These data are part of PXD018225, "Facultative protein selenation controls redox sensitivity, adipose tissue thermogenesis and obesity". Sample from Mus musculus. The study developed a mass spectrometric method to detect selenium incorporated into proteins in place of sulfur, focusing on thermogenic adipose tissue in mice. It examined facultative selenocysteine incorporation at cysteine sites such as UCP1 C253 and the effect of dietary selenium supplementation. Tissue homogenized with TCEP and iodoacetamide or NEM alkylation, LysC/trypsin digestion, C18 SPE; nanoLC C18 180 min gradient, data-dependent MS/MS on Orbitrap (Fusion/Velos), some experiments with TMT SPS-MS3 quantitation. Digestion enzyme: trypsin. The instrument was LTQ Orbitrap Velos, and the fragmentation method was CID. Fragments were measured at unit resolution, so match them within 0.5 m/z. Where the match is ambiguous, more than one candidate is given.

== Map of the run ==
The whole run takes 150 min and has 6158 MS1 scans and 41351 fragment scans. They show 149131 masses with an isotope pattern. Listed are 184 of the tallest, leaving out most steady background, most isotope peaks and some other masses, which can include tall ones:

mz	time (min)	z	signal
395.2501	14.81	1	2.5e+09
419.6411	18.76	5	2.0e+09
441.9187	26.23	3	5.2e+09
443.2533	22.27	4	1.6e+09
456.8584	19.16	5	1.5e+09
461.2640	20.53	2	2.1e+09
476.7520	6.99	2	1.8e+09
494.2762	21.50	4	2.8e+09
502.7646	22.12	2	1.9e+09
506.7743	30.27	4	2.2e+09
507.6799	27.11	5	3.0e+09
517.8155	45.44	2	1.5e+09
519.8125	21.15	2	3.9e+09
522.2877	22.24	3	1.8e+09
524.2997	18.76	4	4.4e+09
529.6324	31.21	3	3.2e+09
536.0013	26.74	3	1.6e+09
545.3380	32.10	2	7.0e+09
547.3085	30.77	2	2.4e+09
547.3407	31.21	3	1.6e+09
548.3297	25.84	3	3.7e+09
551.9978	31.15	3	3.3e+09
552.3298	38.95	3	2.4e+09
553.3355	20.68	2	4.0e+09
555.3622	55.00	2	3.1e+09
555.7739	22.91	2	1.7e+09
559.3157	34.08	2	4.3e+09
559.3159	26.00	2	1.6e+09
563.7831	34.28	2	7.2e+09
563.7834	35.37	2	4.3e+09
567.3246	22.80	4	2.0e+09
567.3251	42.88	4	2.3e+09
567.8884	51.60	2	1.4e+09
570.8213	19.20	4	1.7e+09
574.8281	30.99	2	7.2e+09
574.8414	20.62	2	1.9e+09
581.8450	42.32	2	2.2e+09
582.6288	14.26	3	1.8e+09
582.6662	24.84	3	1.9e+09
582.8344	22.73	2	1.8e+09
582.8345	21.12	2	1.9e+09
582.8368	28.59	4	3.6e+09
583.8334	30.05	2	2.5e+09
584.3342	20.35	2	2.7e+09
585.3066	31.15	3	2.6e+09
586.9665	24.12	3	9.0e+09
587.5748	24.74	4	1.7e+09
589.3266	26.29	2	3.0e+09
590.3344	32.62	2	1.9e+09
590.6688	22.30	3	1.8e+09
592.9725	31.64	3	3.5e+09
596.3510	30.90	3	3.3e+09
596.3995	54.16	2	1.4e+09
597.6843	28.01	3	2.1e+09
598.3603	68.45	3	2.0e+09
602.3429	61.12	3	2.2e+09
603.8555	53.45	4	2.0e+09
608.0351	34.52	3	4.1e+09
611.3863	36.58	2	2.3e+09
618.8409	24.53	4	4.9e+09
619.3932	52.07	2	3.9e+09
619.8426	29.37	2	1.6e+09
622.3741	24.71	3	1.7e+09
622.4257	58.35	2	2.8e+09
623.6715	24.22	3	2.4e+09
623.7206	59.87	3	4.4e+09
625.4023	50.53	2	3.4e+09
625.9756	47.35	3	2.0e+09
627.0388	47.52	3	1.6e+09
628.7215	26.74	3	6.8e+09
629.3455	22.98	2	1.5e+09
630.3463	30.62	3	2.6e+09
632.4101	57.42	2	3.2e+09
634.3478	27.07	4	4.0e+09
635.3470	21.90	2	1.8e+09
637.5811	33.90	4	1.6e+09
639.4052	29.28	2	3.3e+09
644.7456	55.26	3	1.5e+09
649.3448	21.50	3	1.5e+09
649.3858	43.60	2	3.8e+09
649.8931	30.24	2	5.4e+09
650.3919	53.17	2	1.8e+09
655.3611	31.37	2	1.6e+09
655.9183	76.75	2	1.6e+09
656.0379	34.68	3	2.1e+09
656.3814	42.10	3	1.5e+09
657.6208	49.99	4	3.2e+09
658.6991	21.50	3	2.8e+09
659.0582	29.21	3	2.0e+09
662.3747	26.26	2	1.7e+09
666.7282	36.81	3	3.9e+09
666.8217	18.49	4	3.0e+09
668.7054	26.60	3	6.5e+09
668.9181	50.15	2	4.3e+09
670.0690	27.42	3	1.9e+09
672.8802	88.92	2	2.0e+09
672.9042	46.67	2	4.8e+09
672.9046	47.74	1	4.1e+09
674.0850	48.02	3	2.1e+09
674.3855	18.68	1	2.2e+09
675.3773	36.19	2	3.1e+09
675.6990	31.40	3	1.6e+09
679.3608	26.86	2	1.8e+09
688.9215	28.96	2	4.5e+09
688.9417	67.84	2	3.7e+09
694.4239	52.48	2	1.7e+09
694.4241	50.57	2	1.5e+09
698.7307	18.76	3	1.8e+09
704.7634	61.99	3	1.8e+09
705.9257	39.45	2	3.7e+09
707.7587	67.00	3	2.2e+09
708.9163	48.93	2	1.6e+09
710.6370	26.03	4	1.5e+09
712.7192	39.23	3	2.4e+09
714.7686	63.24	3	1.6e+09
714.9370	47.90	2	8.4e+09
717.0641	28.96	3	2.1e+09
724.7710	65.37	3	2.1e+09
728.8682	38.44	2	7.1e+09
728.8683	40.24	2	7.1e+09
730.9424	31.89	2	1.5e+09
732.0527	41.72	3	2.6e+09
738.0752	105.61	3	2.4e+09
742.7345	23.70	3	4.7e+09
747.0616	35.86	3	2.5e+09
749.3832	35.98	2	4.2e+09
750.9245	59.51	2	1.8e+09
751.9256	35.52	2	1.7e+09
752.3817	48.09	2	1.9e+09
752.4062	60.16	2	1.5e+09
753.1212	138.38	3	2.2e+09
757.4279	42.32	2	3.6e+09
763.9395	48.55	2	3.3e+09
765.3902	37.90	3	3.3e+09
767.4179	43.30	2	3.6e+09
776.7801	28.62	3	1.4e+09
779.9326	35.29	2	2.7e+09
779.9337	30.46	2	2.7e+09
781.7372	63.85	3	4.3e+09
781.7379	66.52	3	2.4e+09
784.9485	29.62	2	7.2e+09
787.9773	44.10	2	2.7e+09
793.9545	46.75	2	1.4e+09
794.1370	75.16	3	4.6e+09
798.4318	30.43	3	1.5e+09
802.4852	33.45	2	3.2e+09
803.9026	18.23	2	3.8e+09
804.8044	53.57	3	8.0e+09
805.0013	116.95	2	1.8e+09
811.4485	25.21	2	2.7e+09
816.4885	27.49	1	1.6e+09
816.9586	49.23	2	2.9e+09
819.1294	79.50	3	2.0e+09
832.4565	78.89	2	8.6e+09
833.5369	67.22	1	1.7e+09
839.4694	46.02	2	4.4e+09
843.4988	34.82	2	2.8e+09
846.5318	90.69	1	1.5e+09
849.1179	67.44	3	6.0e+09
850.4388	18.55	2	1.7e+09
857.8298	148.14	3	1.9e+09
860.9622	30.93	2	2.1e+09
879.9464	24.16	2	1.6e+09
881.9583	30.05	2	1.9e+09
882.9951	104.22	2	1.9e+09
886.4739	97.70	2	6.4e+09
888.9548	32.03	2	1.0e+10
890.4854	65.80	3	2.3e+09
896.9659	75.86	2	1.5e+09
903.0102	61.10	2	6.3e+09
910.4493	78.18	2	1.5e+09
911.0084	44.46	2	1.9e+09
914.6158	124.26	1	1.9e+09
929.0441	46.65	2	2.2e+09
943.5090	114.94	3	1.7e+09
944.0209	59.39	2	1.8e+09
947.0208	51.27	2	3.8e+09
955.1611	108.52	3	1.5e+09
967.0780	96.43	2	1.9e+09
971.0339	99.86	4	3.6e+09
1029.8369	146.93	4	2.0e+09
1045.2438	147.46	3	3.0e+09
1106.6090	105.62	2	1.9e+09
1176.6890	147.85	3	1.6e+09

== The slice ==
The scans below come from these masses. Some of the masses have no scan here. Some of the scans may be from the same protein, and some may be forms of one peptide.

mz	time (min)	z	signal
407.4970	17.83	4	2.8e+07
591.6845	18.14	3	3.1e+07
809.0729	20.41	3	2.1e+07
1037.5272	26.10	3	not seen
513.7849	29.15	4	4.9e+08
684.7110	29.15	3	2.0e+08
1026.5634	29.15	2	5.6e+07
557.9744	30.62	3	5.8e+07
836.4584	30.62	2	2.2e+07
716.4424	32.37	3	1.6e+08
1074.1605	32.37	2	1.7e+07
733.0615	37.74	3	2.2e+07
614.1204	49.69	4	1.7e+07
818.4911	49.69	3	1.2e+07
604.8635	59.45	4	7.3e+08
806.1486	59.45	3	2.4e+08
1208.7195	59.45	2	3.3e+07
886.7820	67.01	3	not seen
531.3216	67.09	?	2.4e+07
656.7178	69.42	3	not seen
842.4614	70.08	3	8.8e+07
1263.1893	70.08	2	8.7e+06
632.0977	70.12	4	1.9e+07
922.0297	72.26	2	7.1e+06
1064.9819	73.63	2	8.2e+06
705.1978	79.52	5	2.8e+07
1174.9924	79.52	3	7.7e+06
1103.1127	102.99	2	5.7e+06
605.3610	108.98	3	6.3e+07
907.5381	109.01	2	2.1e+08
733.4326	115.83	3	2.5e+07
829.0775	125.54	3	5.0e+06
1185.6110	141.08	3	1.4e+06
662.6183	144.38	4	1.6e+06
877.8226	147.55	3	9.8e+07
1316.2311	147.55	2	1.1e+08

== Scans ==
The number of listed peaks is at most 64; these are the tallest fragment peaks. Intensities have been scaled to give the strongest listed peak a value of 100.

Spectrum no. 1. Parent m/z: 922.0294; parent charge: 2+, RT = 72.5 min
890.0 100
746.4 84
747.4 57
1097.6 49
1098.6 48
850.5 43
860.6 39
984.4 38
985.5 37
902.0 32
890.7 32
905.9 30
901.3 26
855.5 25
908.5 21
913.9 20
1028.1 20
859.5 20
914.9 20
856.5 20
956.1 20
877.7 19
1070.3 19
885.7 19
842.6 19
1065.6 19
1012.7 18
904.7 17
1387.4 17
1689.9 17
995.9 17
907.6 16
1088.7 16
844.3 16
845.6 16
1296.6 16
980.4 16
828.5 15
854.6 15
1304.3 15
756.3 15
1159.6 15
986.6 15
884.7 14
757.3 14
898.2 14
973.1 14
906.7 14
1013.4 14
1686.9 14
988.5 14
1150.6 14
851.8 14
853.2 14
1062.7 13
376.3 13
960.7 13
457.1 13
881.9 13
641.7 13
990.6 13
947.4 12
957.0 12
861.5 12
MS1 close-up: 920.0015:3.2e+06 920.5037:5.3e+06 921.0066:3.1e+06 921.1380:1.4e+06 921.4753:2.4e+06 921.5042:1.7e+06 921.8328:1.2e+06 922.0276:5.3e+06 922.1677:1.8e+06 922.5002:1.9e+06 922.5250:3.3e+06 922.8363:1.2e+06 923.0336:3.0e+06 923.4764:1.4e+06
Assignments: y1 +K[TMT6plex] (376.3) | y5 (746.4) | y6 +L (859.5) | y7 +E (988.5) | b2 +[TMT6plex]-NL (457.1) | b4 +C[Nethylmaleimide]A (756.3) | b5 +V (855.5) | b6 +E (984.4) | b7 +L (1097.6)
Best candidate: [TMT6plex]-NLC[Nethylmaleimide]AVELPSSVK[TMT6plex]
Estimated confidence: 0.99

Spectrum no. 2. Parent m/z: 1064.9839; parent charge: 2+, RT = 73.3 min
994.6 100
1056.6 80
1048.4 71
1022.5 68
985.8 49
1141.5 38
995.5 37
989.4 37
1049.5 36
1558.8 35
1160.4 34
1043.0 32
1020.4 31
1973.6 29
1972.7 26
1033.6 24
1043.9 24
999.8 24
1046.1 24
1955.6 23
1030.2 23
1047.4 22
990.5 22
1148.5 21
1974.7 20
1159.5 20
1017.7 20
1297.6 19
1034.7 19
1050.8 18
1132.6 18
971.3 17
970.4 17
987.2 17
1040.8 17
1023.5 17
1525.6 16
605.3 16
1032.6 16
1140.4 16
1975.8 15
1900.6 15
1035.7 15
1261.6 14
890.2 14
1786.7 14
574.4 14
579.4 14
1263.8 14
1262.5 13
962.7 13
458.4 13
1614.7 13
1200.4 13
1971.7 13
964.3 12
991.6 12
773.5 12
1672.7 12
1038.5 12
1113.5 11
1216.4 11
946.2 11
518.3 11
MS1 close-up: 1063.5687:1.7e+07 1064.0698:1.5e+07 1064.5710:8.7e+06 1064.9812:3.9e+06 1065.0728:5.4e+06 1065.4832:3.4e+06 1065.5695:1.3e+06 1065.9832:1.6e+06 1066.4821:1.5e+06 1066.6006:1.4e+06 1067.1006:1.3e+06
Assignments: y5 (579.4) | y7 +C[Nethylmaleimide]Y (970.4) | y9 +GI (1140.4) | b2 +[TMT6plex]-NN (458.4) | b3 +F (605.3) | b5 +C[Nethylmaleimide]G (890.2) | b6 +V (989.4) | b8 +GI (1159.5) | b6-18 (971.3) | b8-18 (1141.5) | b6 13C (990.5)
Best candidate: [TMT6plex]-NNFC[Nethylmaleimide]GVGIC[Nethylmaleimide]YGSMER
Estimated confidence: 0.98

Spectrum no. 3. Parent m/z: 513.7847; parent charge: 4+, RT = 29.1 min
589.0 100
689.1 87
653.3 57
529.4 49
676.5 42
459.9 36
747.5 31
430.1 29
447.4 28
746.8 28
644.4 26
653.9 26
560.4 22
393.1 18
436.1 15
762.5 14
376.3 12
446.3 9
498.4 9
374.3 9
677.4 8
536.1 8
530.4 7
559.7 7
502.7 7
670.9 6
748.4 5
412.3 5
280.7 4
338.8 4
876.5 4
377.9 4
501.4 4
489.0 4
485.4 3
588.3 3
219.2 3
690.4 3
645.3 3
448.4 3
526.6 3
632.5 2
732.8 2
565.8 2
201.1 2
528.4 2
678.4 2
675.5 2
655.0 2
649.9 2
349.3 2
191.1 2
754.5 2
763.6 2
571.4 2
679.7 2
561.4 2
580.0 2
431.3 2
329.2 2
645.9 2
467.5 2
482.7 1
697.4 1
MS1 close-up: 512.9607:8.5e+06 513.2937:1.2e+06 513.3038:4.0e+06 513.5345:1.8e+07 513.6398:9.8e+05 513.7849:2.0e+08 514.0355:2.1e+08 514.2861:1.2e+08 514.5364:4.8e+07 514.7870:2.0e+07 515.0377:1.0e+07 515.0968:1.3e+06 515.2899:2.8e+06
Assignments: y1 +K[TMT6plex] (376.3) | y2 +A (447.4) | y3 +L (560.4) | y3^2 (280.7) | y5^2 +GH (377.9) | y6^2 +H (446.3) | y8^2 +GC[Nethylmaleimide] (589.0) | y8^3 (393.1) | y9^2 +E (653.3) | y9^3 (436.1) | y10^2 +A (689.1) | y10^3 (459.9) | y11^2 +F (762.5) | b1 +[TMT6plex]-V (329.2) | b3 +TV (529.4) | b4 +F (676.5) | b5 +A (747.5) | b6 +E (876.5) | b9^2 +GC[Nethylmaleimide]H (649.9) | b11^2 +GH (746.8) | b11^3 (498.4) | y9-18^2 (644.4) | b2-18 (412.3) | a3 (501.4) | b5^2 or y7^3 (374.3) | y2 13C (448.4) | b3 13C (530.4) | y3 13C (561.4) | b4 13C (677.4) | b5 13C (748.4)
Best candidate: [TMT6plex]-VTVFAEGC[Nethylmaleimide]HGHLAK[TMT6plex]
Estimated confidence: 0.99

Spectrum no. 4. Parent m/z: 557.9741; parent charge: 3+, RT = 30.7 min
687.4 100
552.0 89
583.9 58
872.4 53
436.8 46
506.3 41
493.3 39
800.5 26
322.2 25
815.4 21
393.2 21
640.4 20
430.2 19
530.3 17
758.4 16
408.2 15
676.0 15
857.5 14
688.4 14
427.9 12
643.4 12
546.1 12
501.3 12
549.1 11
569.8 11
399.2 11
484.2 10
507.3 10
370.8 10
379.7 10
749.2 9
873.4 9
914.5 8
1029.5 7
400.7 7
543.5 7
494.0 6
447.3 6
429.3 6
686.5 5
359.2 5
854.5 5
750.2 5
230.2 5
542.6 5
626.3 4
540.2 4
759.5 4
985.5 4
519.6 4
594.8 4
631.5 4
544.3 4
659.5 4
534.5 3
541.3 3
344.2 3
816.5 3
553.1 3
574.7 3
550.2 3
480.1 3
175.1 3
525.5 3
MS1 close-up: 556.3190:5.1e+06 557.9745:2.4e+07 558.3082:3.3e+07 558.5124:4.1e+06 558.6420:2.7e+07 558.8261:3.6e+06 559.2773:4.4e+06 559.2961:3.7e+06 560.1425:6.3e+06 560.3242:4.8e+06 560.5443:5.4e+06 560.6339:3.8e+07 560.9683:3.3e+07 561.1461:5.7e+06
Assignments: y1 +R (175.1) | y2 +F (322.2) | y3 +A (393.2) | y4 +L (506.3) | y5 +H (643.4) | y6 +N[Deamidated] (758.4) | y6^2 (379.7) | y7 +G (815.4) | y7^2 (408.2) | y8 +G (872.4) | y8^2 (436.8) | y9 +L (985.5) | y9^2 (493.3) | b2 +[TMT6plex]-VT (430.2) | b3 +A (501.3) | b5 +GE (687.4) | b6 +L (800.5) | b7 +G (857.5) | b7^2 (429.3) | b8 +G (914.5) | b9 +N[Deamidated] (1029.5) | b10^2 +H (583.9) | b11^2 +L (640.4) | b12^2 +A (676.0) | b13^2 +F (749.2) | y5-17 (626.3) | a4 (530.3) | parent-18^3 (552.0) | y4 13C (507.3) | b5 13C (688.4) | y6 13C (759.5) | y7 13C (816.5) | y8 13C (873.4)
Best candidate: [TMT6plex]-VTAGELGGN[Deamidated]HLAFR
Estimated confidence: 0.99

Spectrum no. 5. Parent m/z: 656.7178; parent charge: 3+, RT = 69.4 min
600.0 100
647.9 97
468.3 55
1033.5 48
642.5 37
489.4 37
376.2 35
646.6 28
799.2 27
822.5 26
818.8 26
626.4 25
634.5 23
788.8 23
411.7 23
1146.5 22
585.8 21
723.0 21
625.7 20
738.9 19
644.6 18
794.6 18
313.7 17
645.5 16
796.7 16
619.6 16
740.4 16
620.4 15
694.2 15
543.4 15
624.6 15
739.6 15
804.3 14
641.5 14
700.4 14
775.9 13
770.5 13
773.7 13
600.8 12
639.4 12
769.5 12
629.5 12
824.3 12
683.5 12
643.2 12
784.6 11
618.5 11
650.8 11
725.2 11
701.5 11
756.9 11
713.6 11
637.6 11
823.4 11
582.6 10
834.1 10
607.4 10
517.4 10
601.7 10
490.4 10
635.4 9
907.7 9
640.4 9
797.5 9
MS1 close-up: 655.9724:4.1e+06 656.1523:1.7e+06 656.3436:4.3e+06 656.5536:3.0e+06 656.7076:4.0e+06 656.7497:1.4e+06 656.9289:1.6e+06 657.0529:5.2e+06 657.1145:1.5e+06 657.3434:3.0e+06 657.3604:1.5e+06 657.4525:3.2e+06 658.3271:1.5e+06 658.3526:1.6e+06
Assignments: y1 +K[TMT6plex] (376.2) | y2 +L (489.4) | y3 +H (626.4) | y3^2 (313.7) | y5 +PV (822.5) | y5^2 (411.7) | y6^2 +L (468.3) | b5 (804.3) | b7 +ND (1033.5) | b8 +L (1146.5) | b11^2 or y11^2 (740.4) | parent-18^3 (650.8) | y2 13C (490.4) | y5 13C (823.4)
Best candidate: [TMT6plex]-LFQADNDLPVHLK[TMT6plex]
Estimated confidence: 0.99

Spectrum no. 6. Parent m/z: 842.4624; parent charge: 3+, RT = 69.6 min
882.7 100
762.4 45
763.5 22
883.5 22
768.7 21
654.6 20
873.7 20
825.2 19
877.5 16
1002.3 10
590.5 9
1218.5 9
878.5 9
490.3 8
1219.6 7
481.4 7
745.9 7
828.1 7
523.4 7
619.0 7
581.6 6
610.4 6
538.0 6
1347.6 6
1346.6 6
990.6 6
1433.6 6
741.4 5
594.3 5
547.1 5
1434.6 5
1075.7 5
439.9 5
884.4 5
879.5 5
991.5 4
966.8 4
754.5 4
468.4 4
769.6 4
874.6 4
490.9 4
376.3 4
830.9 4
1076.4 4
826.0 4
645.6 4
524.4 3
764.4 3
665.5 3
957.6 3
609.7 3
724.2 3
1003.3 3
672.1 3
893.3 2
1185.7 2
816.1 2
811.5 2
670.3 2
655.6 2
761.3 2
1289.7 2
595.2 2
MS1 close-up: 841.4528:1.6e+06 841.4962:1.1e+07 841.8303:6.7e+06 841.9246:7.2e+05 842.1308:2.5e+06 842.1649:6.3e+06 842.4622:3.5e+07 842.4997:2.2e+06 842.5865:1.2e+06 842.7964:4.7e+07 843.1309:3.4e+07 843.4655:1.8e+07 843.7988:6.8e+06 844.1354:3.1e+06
Assignments: y1 +K[TMT6plex] (376.3) | y2 +F (523.4) | y3 +A (594.3) | y4 +A (665.5) | y5 +P (762.4) | y6 +D (877.5) | y7 +L (990.6) | y8 +C[Nethylmaleimide] (1218.5) | y11 +SGA (1433.6) | b5 (670.3) | b6 +A (741.4) | b8^2 +HT (490.3) | b10^2 +LS (590.5) | b12^2 +GA (654.6) | b13^2 +C[Nethylmaleimide] (768.7) | b14^2 +L (825.2) | b15^2 +D (882.7) | b18^2 +PAA (1002.3) | b15-18^2 (873.7) | y3 13C (595.2) | y5 13C (763.5) | y7 13C (991.5) | y8 13C (1219.6) | y11 13C (1434.6)
Best candidate: [TMT6plex]-AAQIGAHTLSGAC[Nethylmaleimide]LDPAAFK[TMT6plex]
Estimated confidence: 0.99

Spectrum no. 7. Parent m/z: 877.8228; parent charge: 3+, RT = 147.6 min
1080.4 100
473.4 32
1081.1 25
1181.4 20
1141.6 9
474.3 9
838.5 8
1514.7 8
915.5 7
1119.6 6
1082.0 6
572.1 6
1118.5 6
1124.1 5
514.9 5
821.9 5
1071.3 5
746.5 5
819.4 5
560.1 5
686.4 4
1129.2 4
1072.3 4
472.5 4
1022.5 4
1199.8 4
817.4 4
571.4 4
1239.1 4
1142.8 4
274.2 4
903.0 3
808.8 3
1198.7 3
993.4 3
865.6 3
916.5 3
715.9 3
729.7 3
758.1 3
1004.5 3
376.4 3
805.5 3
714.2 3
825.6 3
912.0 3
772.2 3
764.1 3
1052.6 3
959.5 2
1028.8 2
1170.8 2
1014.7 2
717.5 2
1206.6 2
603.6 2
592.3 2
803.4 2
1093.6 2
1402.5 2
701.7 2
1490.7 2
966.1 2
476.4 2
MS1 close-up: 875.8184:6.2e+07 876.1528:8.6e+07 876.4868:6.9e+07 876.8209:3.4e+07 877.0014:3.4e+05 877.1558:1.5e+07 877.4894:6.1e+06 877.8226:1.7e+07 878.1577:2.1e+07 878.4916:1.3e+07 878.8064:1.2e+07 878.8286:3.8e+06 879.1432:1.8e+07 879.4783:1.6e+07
Assignments: y2 +PK[TMT6plex] (473.4) | y4 +NV (686.4) | y5 +M (817.4) | y8 +PGF (1118.5) | y11 +GC[Nethylmaleimide]S (1490.7) | b9 (1141.6) | b10 +G (1198.7) | b18^2 (1080.4) | y2 13C (474.3) | b9 13C (1142.8)
Best candidate: [TMT6plex]-LTFPGGLLIGC[Nethylmaleimide]SPGFMNVPK[TMT6plex]
Estimated confidence: 0.99

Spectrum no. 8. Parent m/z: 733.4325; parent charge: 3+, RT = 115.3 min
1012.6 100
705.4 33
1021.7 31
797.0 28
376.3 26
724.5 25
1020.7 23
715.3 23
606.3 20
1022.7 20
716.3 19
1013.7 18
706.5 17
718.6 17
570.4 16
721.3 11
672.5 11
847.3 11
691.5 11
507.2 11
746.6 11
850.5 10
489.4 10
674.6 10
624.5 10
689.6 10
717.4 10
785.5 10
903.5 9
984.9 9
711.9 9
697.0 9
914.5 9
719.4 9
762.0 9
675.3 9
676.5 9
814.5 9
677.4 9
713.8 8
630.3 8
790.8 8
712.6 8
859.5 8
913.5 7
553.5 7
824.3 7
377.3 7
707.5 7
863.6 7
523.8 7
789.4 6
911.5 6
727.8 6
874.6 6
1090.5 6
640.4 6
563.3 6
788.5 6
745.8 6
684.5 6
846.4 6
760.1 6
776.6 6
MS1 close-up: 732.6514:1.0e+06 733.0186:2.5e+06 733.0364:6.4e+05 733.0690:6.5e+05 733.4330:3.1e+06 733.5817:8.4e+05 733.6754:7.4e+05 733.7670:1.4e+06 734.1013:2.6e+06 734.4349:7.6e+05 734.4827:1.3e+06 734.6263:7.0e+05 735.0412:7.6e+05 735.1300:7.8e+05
Assignments: y5 (874.6) | y11^2 (797.0) | y12^2 +V (846.4) | y13^2 +N (903.5) | b2 +[TMT6plex]-YN (507.2) | b5 +VPF (850.5) | b13^2 (1012.6) | b7-18^2 (523.8) | b3 or b8^2 (606.3)
Best candidate: [TMT6plex]-YNVPFLTFINK[TMT6plex]LDR
Estimated confidence: 0.99

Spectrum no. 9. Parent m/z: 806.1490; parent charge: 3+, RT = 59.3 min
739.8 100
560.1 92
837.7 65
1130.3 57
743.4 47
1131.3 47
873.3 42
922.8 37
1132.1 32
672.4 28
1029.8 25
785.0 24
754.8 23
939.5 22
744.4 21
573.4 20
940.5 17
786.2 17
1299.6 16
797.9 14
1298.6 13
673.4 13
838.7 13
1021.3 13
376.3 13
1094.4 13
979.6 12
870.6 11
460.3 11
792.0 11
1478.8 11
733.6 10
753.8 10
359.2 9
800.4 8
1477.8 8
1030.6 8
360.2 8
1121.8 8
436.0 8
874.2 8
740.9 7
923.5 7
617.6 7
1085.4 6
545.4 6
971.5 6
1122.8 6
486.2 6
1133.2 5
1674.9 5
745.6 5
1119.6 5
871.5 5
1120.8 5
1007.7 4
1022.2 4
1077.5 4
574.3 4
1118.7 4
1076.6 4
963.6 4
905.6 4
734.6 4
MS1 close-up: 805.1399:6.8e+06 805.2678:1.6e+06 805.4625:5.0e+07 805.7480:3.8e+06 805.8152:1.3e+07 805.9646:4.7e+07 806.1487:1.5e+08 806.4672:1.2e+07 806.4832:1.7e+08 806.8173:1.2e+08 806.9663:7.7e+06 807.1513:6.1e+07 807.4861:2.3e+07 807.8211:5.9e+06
Assignments: y1 +K[TMT6plex] (376.3) | y2 +K[TMT6plex] (733.6) | y3 +H (870.6) | y3^2 (436.0) | y4 +T (971.5) | y4^2 (486.2) | y5 +F (1118.7) | y5^2 (560.1) | y6^2 +D (617.6) | y8 +PF (1477.8) | y8^2 (739.8) | y10^2 +PV (837.7) | y11^2 +A (873.3) | y12^2 +V (922.8) | y14^2 +TI (1029.8) | b1 +[TMT6plex]-E (359.2) | b2 +T (460.3) | b3 +I (573.4) | b4 +V (672.4) | b5 +A (743.4) | b7 +PV (939.5) | b10 +PFD (1298.6) | b14^2 (1021.3) | a3 (545.4) | parent-18^3 (800.4) | b3 13C (574.3) | b4 13C (673.4) | y2 13C (734.6) | b5 13C (744.4) | y3 13C (871.5) | b7 13C (940.5)
Best candidate: [TMT6plex]-ETIVAPVPFDFTHK[TMT6plex]K[TMT6plex]
Estimated confidence: 0.99

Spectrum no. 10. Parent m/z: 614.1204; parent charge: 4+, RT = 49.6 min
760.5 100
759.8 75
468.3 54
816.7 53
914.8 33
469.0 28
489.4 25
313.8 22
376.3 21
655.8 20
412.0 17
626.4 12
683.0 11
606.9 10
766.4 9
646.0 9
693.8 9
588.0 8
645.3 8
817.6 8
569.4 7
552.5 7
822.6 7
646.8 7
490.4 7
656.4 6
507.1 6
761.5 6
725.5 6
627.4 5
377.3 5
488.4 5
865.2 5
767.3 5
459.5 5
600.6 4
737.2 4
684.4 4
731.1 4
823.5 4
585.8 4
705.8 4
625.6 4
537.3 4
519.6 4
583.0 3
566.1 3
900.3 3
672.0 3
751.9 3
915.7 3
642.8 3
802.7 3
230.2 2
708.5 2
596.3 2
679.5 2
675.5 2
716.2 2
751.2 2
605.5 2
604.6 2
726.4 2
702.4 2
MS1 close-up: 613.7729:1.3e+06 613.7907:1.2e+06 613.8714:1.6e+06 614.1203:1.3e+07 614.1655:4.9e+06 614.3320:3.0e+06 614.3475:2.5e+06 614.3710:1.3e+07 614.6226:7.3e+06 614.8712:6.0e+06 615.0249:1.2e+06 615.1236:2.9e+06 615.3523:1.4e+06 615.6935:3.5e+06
Relative to scan 5, this peptide measures about 485.32 Da heavier. The peaks in common include scan 5's y1, y2, y3, y3^2, y5, y5^2 and y6^2.
Assignments: y1 +K[TMT6plex] (376.3) | y2 +L (489.4) | y3 +H (626.4) | y3^2 (313.8) | y4 +V (725.5) | y5 +P (822.6) | y5^2 (412.0) | y6^2 +L (468.3) | y8^2 +ND (583.0) | b6^2 (588.0) | b7^2 +D (645.3) | b8^2 +N (702.4) | b9^2 +D (759.8) | b10^2 +L (816.7) | b12^2 +PV (914.8) | b13^3 +H (655.8) | y1 13C (377.3) | y2 13C (490.4) | y3 13C (627.4) | y4 13C (726.4) | y5 13C (823.5)
Best candidate: [TMT6plex]-QK[TMT6plex]LFQADNDLPVHLK[TMT6plex]
Estimated confidence: 0.99

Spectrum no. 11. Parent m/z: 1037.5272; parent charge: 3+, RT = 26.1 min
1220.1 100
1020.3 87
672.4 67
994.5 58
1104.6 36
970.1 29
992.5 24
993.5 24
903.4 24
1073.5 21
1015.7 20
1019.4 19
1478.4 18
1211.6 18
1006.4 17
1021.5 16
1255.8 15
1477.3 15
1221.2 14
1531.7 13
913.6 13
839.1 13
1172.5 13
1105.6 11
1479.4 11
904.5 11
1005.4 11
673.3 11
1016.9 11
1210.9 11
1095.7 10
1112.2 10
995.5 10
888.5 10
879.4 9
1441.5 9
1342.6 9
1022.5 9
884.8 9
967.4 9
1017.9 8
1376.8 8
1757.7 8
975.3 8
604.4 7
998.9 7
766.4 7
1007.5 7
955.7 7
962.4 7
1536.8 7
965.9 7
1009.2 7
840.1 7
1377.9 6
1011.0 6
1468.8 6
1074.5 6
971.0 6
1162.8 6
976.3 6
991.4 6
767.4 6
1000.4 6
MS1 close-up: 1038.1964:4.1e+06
Assignments: y6 (672.4) | y8 +TD (888.5) | y10 +GQ (1073.5) | y11 +V (1172.5) | y13 +GL (1342.6) | y21^2 (1104.6) | y26^2 (1376.8) | b6 (903.4) | b15^2 (913.6) | b16^2 +L (970.1) | b17^2 +V (1019.4) | b19^2 +GQ (1112.2) | b21^2 +TD (1220.1) | b22^2 +A (1255.8) | b26^2 (1468.8) | y21-18^2 (1095.7) | b14^2 or y25^3 (884.8) | y6 13C (673.3) | b6 13C (904.5) | y10 13C (1074.5)
Best candidate: [TMT6plex]-ETAEQDRPSPNNTVGLVGQTDAPEVTR
Estimated confidence: 0.99

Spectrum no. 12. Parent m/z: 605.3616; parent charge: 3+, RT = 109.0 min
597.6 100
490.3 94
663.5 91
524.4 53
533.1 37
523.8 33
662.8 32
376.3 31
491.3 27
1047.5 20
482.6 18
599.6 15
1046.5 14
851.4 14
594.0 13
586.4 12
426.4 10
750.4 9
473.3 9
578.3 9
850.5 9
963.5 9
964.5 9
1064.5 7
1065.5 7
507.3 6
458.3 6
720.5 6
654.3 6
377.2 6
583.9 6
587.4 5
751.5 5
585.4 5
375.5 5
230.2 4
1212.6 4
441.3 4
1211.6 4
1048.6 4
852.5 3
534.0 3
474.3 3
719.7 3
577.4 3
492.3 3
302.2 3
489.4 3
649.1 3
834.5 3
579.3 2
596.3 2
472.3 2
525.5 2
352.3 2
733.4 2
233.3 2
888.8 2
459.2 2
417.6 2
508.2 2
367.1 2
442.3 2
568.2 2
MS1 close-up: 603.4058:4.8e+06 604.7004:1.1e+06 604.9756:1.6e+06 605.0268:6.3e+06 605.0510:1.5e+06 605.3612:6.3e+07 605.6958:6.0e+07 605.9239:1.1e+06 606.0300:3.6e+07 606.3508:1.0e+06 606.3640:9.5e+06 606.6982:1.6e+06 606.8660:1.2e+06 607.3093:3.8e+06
Relative to scan 8, the neutral mass is about 384.21 Da lighter. The peaks in common include that scan's b2 and b5. Moved by the same mass: scan 8's y5 to 490.3 (y2 here).
Assignments: y1 +K[TMT6plex] (376.3) | y2 +N (490.3) | y3^2 +I (302.2) | y4 +F (750.4) | y5 +T (851.4) | y5^2 (426.4) | b2 +[TMT6plex]-YN (507.3) | b5 +VPF (850.5) | b6 +L (963.5) | b7 +T (1064.5) | b7^2 (533.1) | b8 +F (1211.6) | b9^2 +I (662.8) | y2-18 (472.3) | y3-18 (585.4) | y3-17 (586.4) | y4-17 (733.4) | y5-17 (834.5) | b7-18 (1046.5) | b7-17 (1047.5) | b7-18^2 (523.8) | b8-18^2 (597.6) | a3 (578.3) | b6-18^2 or y2-17 (473.3) | y6^2 or b6^2 (482.6) | parent-18^3 (599.6) | y1 13C (377.2) | y2 13C (491.3) | b2 13C (508.2) | y3-17 13C (587.4) | y4 13C (751.5) | y5 13C (852.5) | b7-17 13C (1048.6)
Best candidate: [TMT6plex]-YNVPFLTFINK[TMT6plex]
Estimated confidence: 0.99

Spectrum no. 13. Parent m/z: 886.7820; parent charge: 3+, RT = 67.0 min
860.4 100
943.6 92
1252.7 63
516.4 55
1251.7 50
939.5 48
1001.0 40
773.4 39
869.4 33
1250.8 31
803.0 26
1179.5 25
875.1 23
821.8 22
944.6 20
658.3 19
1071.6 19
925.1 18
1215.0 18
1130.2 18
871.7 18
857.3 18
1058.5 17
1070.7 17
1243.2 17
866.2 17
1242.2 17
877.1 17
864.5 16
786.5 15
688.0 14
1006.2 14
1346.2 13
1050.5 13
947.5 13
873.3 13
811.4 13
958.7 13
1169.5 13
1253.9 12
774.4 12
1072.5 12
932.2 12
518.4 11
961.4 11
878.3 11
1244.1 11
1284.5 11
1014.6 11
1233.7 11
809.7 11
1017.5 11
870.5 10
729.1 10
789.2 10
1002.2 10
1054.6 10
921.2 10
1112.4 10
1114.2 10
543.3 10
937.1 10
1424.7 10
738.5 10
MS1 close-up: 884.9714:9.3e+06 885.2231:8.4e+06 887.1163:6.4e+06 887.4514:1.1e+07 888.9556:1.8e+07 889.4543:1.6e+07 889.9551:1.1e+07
Assignments: y4 (518.4) | y7 +EYE (939.5) | y8 +D (1054.6) | y10 +TE (1284.5) | y11^2 +K[TMT6plex] (821.8) | y13^2 +LM (943.6) | y14^2 +D (1001.0) | y15^2 +D (1058.5) | y17^2 +IE (1179.5) | b3 +[TMT6plex]-AIE (543.3) | b4 +D (658.3) | b5 +D (773.4) | b7 +LM (1017.5) | b8^2 +K[TMT6plex] (688.0) | b9^2 +T (738.5) | b10^2 +E (803.0) | b11^2 +D (860.4) | b12^2 +E (925.1) | b5 13C (774.4)
Best candidate: [TMT6plex]-AIEDDLMK[TMT6plex]TEDEYETLER
Estimated confidence: 0.99

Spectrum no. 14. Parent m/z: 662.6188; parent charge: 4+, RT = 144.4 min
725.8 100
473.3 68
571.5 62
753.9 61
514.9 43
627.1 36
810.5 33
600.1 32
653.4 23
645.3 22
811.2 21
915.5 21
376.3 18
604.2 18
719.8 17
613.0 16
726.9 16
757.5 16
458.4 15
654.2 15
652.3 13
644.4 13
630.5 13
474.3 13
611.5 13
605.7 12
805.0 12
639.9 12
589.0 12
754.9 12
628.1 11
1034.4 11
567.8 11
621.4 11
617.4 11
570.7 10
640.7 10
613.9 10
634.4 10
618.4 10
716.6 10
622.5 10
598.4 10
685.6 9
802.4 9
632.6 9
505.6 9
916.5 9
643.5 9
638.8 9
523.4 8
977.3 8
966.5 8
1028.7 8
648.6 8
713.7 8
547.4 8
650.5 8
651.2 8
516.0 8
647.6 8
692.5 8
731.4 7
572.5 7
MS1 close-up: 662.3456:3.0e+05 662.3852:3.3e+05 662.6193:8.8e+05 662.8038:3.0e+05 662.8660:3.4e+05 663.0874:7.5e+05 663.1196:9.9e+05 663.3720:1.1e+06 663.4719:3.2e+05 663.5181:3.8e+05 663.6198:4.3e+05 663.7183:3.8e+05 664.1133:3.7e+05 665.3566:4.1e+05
Assignments: y1 +K[TMT6plex] (376.3) | y2 +P (473.3) | y9^2 (611.5) | y10^2 +C[Nethylmaleimide] (725.8) | y11^2 +G (753.9) | y12^2 +I (810.5) | b6 (802.4) | b7 +L (915.5) | b8 +L (1028.7) | b8^2 (514.9) | b9^2 +I (571.5) | b10^2 +G (600.1) | b12^2 +C[Nethylmaleimide]S (757.5) | y2 13C (474.3) | b7 13C (916.5)
Best candidate: [TMT6plex]-LTFPGGLLIGC[Nethylmaleimide]SPGFM[Oxidation]NVPK[TMT6plex]
Estimated confidence: 0.98

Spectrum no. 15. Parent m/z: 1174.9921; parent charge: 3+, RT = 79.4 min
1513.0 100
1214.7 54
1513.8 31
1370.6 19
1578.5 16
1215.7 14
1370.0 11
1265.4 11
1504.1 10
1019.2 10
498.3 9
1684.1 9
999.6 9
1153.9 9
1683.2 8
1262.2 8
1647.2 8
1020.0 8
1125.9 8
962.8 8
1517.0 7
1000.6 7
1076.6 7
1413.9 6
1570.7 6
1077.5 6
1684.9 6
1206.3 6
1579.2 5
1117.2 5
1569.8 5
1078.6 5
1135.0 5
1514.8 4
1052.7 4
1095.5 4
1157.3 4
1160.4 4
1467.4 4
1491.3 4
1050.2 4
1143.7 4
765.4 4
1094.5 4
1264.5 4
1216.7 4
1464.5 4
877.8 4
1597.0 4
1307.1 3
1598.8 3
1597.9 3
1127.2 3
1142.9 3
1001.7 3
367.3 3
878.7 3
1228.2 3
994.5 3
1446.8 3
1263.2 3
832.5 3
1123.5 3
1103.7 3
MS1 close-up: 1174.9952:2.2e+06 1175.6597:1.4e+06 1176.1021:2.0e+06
Assignments: y21^2 (1214.7) | y22^2 +T (1265.4) | y24^2 +PI (1370.6) | y25^2 +S (1413.9) | y26^2 +T (1464.5) | y27^2 +P (1513.0) | y28^2 +M (1578.5) | b1 +[TMT6plex]-H (367.3) | b2 +M (498.3) | b8 (1094.5) | b5-18 (765.4) | b8-18 (1076.6) | y27-18^2 or y27-17^2 (1504.1) | b8-18 13C (1077.5)
Best candidate: [TMT6plex]-HMPTSPITPPPVPGERPPSSMVPSILVN[Deamidated]K[TMT6plex] picked at isotope +1
Estimated confidence: 0.55
Also possible: [TMT6plex]-HMPTSPITPPPVPGERPPSSMVPSILVNK[TMT6plex] picked at isotope +2 - 0.30

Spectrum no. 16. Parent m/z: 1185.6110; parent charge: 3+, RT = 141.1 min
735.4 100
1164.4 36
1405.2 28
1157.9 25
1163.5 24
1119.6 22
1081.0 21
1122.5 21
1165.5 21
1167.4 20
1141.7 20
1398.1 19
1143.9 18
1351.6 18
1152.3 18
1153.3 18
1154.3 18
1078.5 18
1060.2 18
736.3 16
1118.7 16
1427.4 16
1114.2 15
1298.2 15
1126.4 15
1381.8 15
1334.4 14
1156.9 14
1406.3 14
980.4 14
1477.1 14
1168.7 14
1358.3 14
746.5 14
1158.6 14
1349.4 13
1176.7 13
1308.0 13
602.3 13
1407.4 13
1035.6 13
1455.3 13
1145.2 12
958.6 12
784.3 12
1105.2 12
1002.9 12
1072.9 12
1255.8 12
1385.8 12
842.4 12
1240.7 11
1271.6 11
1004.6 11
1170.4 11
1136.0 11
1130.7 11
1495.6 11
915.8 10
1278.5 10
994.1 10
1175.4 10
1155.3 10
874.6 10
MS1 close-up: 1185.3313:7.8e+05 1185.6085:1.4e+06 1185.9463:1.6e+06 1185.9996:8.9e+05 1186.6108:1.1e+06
Assignments: y3 +PEK[TMT6plex] (602.3) | y5 +GS (746.5) | y20^2 (1240.7) | b10 (1351.6) | b12 +GS (1495.6) | b17^2 (1002.9) | b25^2 (1477.1) | b23^2 or y23-18^2 (1405.2)
Best candidate: [TMT6plex]-VPMNGFAELYGSNGPQLFTIEQWGSPEK[TMT6plex]
Estimated confidence: 0.60

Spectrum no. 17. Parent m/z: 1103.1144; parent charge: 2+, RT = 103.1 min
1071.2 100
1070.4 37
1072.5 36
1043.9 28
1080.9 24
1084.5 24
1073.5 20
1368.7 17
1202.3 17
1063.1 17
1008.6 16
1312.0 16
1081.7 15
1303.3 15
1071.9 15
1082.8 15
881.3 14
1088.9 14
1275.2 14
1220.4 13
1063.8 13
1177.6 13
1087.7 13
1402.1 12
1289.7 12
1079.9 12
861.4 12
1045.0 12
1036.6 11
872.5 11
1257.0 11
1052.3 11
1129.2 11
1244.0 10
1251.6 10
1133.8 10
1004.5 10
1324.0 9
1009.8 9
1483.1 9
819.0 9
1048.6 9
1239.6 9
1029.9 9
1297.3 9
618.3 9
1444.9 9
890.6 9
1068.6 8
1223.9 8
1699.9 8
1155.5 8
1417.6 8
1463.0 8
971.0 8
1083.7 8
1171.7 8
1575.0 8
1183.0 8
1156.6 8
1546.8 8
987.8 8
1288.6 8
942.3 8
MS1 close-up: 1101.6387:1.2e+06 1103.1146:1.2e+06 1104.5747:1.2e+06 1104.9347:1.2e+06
Assignments: nothing assigned
Best candidate: no confident match

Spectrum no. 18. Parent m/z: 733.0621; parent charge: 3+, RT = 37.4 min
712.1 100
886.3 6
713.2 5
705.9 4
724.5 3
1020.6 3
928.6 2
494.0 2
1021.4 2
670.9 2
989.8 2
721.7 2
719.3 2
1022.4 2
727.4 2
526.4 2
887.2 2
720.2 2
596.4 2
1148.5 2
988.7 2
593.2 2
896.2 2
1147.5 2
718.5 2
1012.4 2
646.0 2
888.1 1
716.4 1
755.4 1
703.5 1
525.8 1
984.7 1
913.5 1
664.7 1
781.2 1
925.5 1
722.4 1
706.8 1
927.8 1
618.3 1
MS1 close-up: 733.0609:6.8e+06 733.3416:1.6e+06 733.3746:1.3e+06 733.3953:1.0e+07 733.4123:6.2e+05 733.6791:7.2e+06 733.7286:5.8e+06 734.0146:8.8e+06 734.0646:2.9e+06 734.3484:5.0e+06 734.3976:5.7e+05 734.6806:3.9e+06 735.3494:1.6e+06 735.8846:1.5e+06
Assignments: parent-18^3 (727.4)
Best candidate: [TMT6plex]-LTELSMQDEELM[Oxidation]K[TMT6plex]R
Estimated confidence: 0.90

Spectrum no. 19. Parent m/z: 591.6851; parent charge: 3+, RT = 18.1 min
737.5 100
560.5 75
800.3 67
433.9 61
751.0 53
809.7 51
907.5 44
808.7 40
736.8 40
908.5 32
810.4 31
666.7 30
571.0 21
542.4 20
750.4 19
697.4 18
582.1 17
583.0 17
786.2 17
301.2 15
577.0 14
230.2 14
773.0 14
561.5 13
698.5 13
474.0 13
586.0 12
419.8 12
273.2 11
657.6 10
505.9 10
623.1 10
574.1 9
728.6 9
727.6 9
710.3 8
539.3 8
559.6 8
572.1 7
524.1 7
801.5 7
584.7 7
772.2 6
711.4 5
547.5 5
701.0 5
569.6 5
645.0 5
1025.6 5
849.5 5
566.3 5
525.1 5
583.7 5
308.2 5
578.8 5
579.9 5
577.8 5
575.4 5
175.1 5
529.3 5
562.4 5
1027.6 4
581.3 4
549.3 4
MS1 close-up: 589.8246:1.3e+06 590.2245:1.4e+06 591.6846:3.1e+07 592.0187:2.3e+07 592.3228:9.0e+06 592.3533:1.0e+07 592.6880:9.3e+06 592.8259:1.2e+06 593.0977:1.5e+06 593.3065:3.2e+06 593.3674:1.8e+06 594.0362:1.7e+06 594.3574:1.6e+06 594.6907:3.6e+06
Assignments: y1 +R (175.1) | y5 (529.3) | y7 +PA (697.4) | y9 +PL (907.5) | y13^2 (645.0) | y15^2 +PS (736.8) | b1 +[TMT6plex]-A (301.2) | b4 +PSG (542.4) | b6 +PA (710.3) | b7^2 +R (433.9) | b11^2 (623.1) | b12^2 +S (666.7) | b14^2 +PA (750.4) | b15^2 +V (800.3) | b7-17 (849.5) | a1 (273.2) | parent-18^3 (586.0) | y9 13C (908.5)
Best candidate: [TMT6plex]-APSGPARPLPASPAVR
Estimated confidence: 0.99

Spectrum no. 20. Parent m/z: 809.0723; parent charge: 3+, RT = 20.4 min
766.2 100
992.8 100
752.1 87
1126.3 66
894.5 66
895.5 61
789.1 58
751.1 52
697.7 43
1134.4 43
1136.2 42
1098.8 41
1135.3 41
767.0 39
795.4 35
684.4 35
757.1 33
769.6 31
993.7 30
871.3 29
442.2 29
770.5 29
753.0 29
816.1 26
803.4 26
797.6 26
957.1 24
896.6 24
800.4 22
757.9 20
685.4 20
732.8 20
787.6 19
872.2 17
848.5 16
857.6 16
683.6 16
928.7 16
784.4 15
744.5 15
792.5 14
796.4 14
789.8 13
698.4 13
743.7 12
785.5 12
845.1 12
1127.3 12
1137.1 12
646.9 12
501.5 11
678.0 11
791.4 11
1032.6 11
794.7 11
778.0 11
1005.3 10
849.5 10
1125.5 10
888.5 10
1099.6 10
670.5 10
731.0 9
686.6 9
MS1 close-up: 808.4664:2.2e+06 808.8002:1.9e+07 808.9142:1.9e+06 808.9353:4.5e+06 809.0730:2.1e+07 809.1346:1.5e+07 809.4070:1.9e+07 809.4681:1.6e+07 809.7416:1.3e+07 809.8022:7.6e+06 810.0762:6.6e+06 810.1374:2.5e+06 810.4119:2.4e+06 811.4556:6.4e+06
Assignments: y4 (442.2) | y9 (795.4) | y15^2 (757.1) | y17^2 +VE (871.3) | b6 (784.4) | b11^2 (678.0) | b13^2 +FE (816.1) | b16^2 +GPA (928.7) | b18^2 +GA (992.8) | b21^2 +P[Oxidation]GP (1126.3) | y19^2 or b17^2 (957.1) | y9 13C (796.4)
Best candidate: [TMT6plex]-GEPATVEQGQQFEGPAGAP[Oxidation]GPR
Estimated confidence: 0.35

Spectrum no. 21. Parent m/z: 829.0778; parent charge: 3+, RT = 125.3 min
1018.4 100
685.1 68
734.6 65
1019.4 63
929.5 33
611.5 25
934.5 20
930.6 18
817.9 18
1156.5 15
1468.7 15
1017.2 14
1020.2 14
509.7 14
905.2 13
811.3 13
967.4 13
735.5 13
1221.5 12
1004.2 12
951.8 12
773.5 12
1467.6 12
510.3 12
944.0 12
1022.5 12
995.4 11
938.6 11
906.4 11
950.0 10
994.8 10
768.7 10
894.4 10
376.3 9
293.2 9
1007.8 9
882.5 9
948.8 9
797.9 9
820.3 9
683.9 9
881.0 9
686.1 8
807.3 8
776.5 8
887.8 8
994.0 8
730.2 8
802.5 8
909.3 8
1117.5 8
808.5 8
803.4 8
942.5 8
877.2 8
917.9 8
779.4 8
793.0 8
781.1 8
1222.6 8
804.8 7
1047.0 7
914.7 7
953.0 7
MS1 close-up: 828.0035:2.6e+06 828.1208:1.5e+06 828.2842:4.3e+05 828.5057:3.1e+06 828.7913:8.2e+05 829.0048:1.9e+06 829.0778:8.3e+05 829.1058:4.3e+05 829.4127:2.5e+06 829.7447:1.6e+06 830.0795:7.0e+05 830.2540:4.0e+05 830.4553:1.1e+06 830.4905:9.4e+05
Assignments: y9 (1018.4) | y9^2 (509.7) | y10 +V (1117.5) | b4 (773.5) | b6 +GV (929.5) | b8 +YE (1221.5) | b9^2 +F (685.1) | b10 +V (1467.6) | b10^2 (734.6) | b18^2 (1156.5) | b6 13C (930.6) | y9 13C (1019.4) | b8 13C (1222.6)
Best candidate: [TMT6plex]-FC[Nethylmaleimide]PAGVYEFVPLEQGDGFR
Estimated confidence: 0.90

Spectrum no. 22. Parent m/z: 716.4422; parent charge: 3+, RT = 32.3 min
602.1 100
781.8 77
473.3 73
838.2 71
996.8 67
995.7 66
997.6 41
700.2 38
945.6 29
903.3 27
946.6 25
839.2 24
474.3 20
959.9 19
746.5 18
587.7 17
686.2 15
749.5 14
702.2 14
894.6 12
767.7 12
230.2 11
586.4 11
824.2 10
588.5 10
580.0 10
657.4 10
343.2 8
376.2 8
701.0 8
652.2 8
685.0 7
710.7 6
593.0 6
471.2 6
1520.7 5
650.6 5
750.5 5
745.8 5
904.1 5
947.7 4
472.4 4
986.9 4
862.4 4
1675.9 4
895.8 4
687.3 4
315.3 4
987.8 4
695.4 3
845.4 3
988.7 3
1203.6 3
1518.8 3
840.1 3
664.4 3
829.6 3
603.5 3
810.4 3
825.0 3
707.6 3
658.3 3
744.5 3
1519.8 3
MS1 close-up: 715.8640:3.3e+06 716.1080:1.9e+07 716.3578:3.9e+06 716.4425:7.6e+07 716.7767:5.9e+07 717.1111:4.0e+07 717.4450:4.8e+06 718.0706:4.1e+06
Assignments: y1 +K[TMT6plex] (376.2) | y2 +P (473.3) | y3 +I (586.4) | y4 +Y (749.5) | y6 +PV (945.6) | y7^2 +K[TMT6plex] (652.2) | y8^2 +T (702.2) | y10^2 +ES (810.4) | y12^2 +QG (903.3) | b1 +[TMT6plex]-L (343.2) | b2 +Q (471.2) | b4 +GE (657.4) | b5 +S (744.5) | b6 +T (845.4) | b7^2 +K[TMT6plex] (602.1) | b8^2 +P (650.6) | b9^2 +V (700.2) | b10^2 +Y (781.8) | b11^2 +I (838.2) | b7-18^2 (593.0) | a1 (315.3) | parent-18^3 (710.7) | y2 13C (474.3) | b4 13C (658.3) | y4 13C (750.5)
Best candidate: [TMT6plex]-LQGESTK[TMT6plex]PVYIPK[TMT6plex]
Estimated confidence: 0.99

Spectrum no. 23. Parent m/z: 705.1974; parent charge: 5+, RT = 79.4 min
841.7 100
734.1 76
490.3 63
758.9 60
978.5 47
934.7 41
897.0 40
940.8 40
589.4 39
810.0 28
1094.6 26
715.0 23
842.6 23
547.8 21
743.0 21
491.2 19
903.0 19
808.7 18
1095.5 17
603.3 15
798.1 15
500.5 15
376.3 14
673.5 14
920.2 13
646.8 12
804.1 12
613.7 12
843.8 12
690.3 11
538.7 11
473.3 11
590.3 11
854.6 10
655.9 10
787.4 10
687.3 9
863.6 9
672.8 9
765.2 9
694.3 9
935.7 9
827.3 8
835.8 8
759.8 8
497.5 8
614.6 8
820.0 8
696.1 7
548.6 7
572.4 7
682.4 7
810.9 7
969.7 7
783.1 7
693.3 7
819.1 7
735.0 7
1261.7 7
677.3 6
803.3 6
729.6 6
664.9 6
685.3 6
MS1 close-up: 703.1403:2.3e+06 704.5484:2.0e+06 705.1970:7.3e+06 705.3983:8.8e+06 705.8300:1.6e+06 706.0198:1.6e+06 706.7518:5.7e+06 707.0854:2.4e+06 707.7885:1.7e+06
Assignments: y1 +K[TMT6plex] (376.3) | y2 +N (490.3) | y3 +V (589.4) | y7^2 (500.5) | y21^3 (810.0) | b7^2 (497.5) | b8 +T (1094.6) | b8^2 (547.8) | b12^2 (743.0) | b14^2 +PG (820.0) | b21^3 (808.7) | b22^2 +V (1261.7) | b22^3 (841.7) | b24^3 +PS (903.0) | b25^3 +I (940.8) | b26^3 +L (978.5) | y2-17 (473.3) | y3-17 (572.4) | y2 13C (491.2) | y3 13C (590.3) | b8 13C (1095.5)
Best candidate: [TMT6plex]-HMPTSPITPPPVPGERPPSSMVPSILVNK[TMT6plex] picked at isotope +1
Estimated confidence: 0.99

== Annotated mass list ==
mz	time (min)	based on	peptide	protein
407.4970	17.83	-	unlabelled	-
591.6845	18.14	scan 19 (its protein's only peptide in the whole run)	[TMT6plex]-APSGPARPLPASPAVR	Adam12 (rests on one peptide)
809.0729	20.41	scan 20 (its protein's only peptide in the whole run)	[TMT6plex]-GEPATVEQGQQFEGPAGAP[Oxidation]GPR (only a guess)	Col5a3, if the peptide is right (rests on one peptide)
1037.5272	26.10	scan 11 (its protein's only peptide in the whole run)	[TMT6plex]-ETAEQDRPSPNNTVGLVGQTDAPEVTR	Ints2 (rests on one peptide)
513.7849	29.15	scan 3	[TMT6plex]-VTVFAEGC[Nethylmaleimide]HGHLAK[TMT6plex]	Etfdh
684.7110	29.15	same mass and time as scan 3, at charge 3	[TMT6plex]-VTVFAEGC[Nethylmaleimide]HGHLAK[TMT6plex]	Etfdh
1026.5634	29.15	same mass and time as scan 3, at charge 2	[TMT6plex]-VTVFAEGC[Nethylmaleimide]HGHLAK[TMT6plex]	Etfdh
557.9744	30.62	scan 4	[TMT6plex]-VTAGELGGN[Deamidated]HLAFR	Cbr4
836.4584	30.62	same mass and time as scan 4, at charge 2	[TMT6plex]-VTAGELGGN[Deamidated]HLAFR	Cbr4
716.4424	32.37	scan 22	[TMT6plex]-LQGESTK[TMT6plex]PVYIPK[TMT6plex]	Trim25
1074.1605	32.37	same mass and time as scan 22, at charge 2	[TMT6plex]-LQGESTK[TMT6plex]PVYIPK[TMT6plex]	Trim25
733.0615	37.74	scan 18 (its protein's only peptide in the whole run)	[TMT6plex]-LTELSMQDEELM[Oxidation]K[TMT6plex]R	Timm10 (rests on one peptide)
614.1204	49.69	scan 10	[TMT6plex]-QK[TMT6plex]LFQADNDLPVHLK[TMT6plex]	Cox7a1
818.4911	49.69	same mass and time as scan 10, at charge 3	[TMT6plex]-QK[TMT6plex]LFQADNDLPVHLK[TMT6plex]	Cox7a1
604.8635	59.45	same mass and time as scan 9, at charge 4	[TMT6plex]-ETIVAPVPFDFTHK[TMT6plex]K[TMT6plex]	Gfm1
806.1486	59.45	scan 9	[TMT6plex]-ETIVAPVPFDFTHK[TMT6plex]K[TMT6plex]	Gfm1
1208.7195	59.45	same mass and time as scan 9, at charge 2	[TMT6plex]-ETIVAPVPFDFTHK[TMT6plex]K[TMT6plex]	Gfm1
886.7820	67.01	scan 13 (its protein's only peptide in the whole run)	[TMT6plex]-AIEDDLMK[TMT6plex]TEDEYETLER	Filip1l (rests on one peptide)
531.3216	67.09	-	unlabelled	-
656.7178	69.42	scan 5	[TMT6plex]-LFQADNDLPVHLK[TMT6plex]	Cox7a1
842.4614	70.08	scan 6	[TMT6plex]-AAQIGAHTLSGAC[Nethylmaleimide]LDPAAFK[TMT6plex]	Etfdh
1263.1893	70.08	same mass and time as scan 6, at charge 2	[TMT6plex]-AAQIGAHTLSGAC[Nethylmaleimide]LDPAAFK[TMT6plex]	Etfdh
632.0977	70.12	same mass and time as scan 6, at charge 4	[TMT6plex]-AAQIGAHTLSGAC[Nethylmaleimide]LDPAAFK[TMT6plex]	Etfdh
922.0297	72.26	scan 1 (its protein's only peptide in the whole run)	[TMT6plex]-NLC[Nethylmaleimide]AVELPSSVK[TMT6plex]	Sacs (rests on one peptide)
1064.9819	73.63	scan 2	[TMT6plex]-NNFC[Nethylmaleimide]GVGIC[Nethylmaleimide]YGSMER	Trim25
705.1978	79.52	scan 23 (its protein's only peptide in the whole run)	[TMT6plex]-HMPTSPITPPPVPGERPPSSMVPSILVNK[TMT6plex] picked at isotope +1	Ggt5 (rests on one peptide)
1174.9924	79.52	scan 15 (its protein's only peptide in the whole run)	[TMT6plex]-HMPTSPITPPPVPGERPPSSMVPSILVN[Deamidated]K[TMT6plex] picked at isotope +1 (uncertain)	Ggt5 (rests on one peptide)
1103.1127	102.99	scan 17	unlabelled	-
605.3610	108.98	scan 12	[TMT6plex]-YNVPFLTFINK[TMT6plex]	Gfm1
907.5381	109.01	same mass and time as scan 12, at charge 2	[TMT6plex]-YNVPFLTFINK[TMT6plex]	Gfm1
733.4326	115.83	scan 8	[TMT6plex]-YNVPFLTFINK[TMT6plex]LDR	Gfm1
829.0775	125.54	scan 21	[TMT6plex]-FC[Nethylmaleimide]PAGVYEFVPLEQGDGFR	Etfdh
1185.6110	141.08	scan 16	[TMT6plex]-VPMNGFAELYGSNGPQLFTIEQWGSPEK[TMT6plex] (uncertain)	Nedd4l, if the peptide is right
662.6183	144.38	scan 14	[TMT6plex]-LTFPGGLLIGC[Nethylmaleimide]SPGFM[Oxidation]NVPK[TMT6plex]	Etfdh
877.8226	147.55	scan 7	[TMT6plex]-LTFPGGLLIGC[Nethylmaleimide]SPGFMNVPK[TMT6plex]	Etfdh
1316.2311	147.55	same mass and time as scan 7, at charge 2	[TMT6plex]-LTFPGGLLIGC[Nethylmaleimide]SPGFMNVPK[TMT6plex]	Etfdh

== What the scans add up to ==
- Scans 2 and 22: 2 peptides of E3 ubiquitin/ISG15 ligase TRIM25 (Trim25, Q61510). These scans cover residues 313-325 and 526-540 of its 634 residues.
- Scans 3, 6, 7, 14 and 21: 4 peptides of Electron transfer flavoprotein-ubiquinone oxidoreductase, mitochondrial (Etfdh, Q921G7). These scans cover residues 105-124, 240-253, 376-395 and 559-577 of its 616 residues.
- Scans 5 and 10: 2 peptides of Cytochrome c oxidase subunit 7A1, mitochondrial (Cox7a1, P56392). These scans cover residues 30-44 of its 80 residues.
- Scans 8, 9 and 12: 3 peptides of Elongation factor G, mitochondrial (Gfm1, Q8K0D5). These scans cover residues 166-179 and 527-541 of its 751 residues.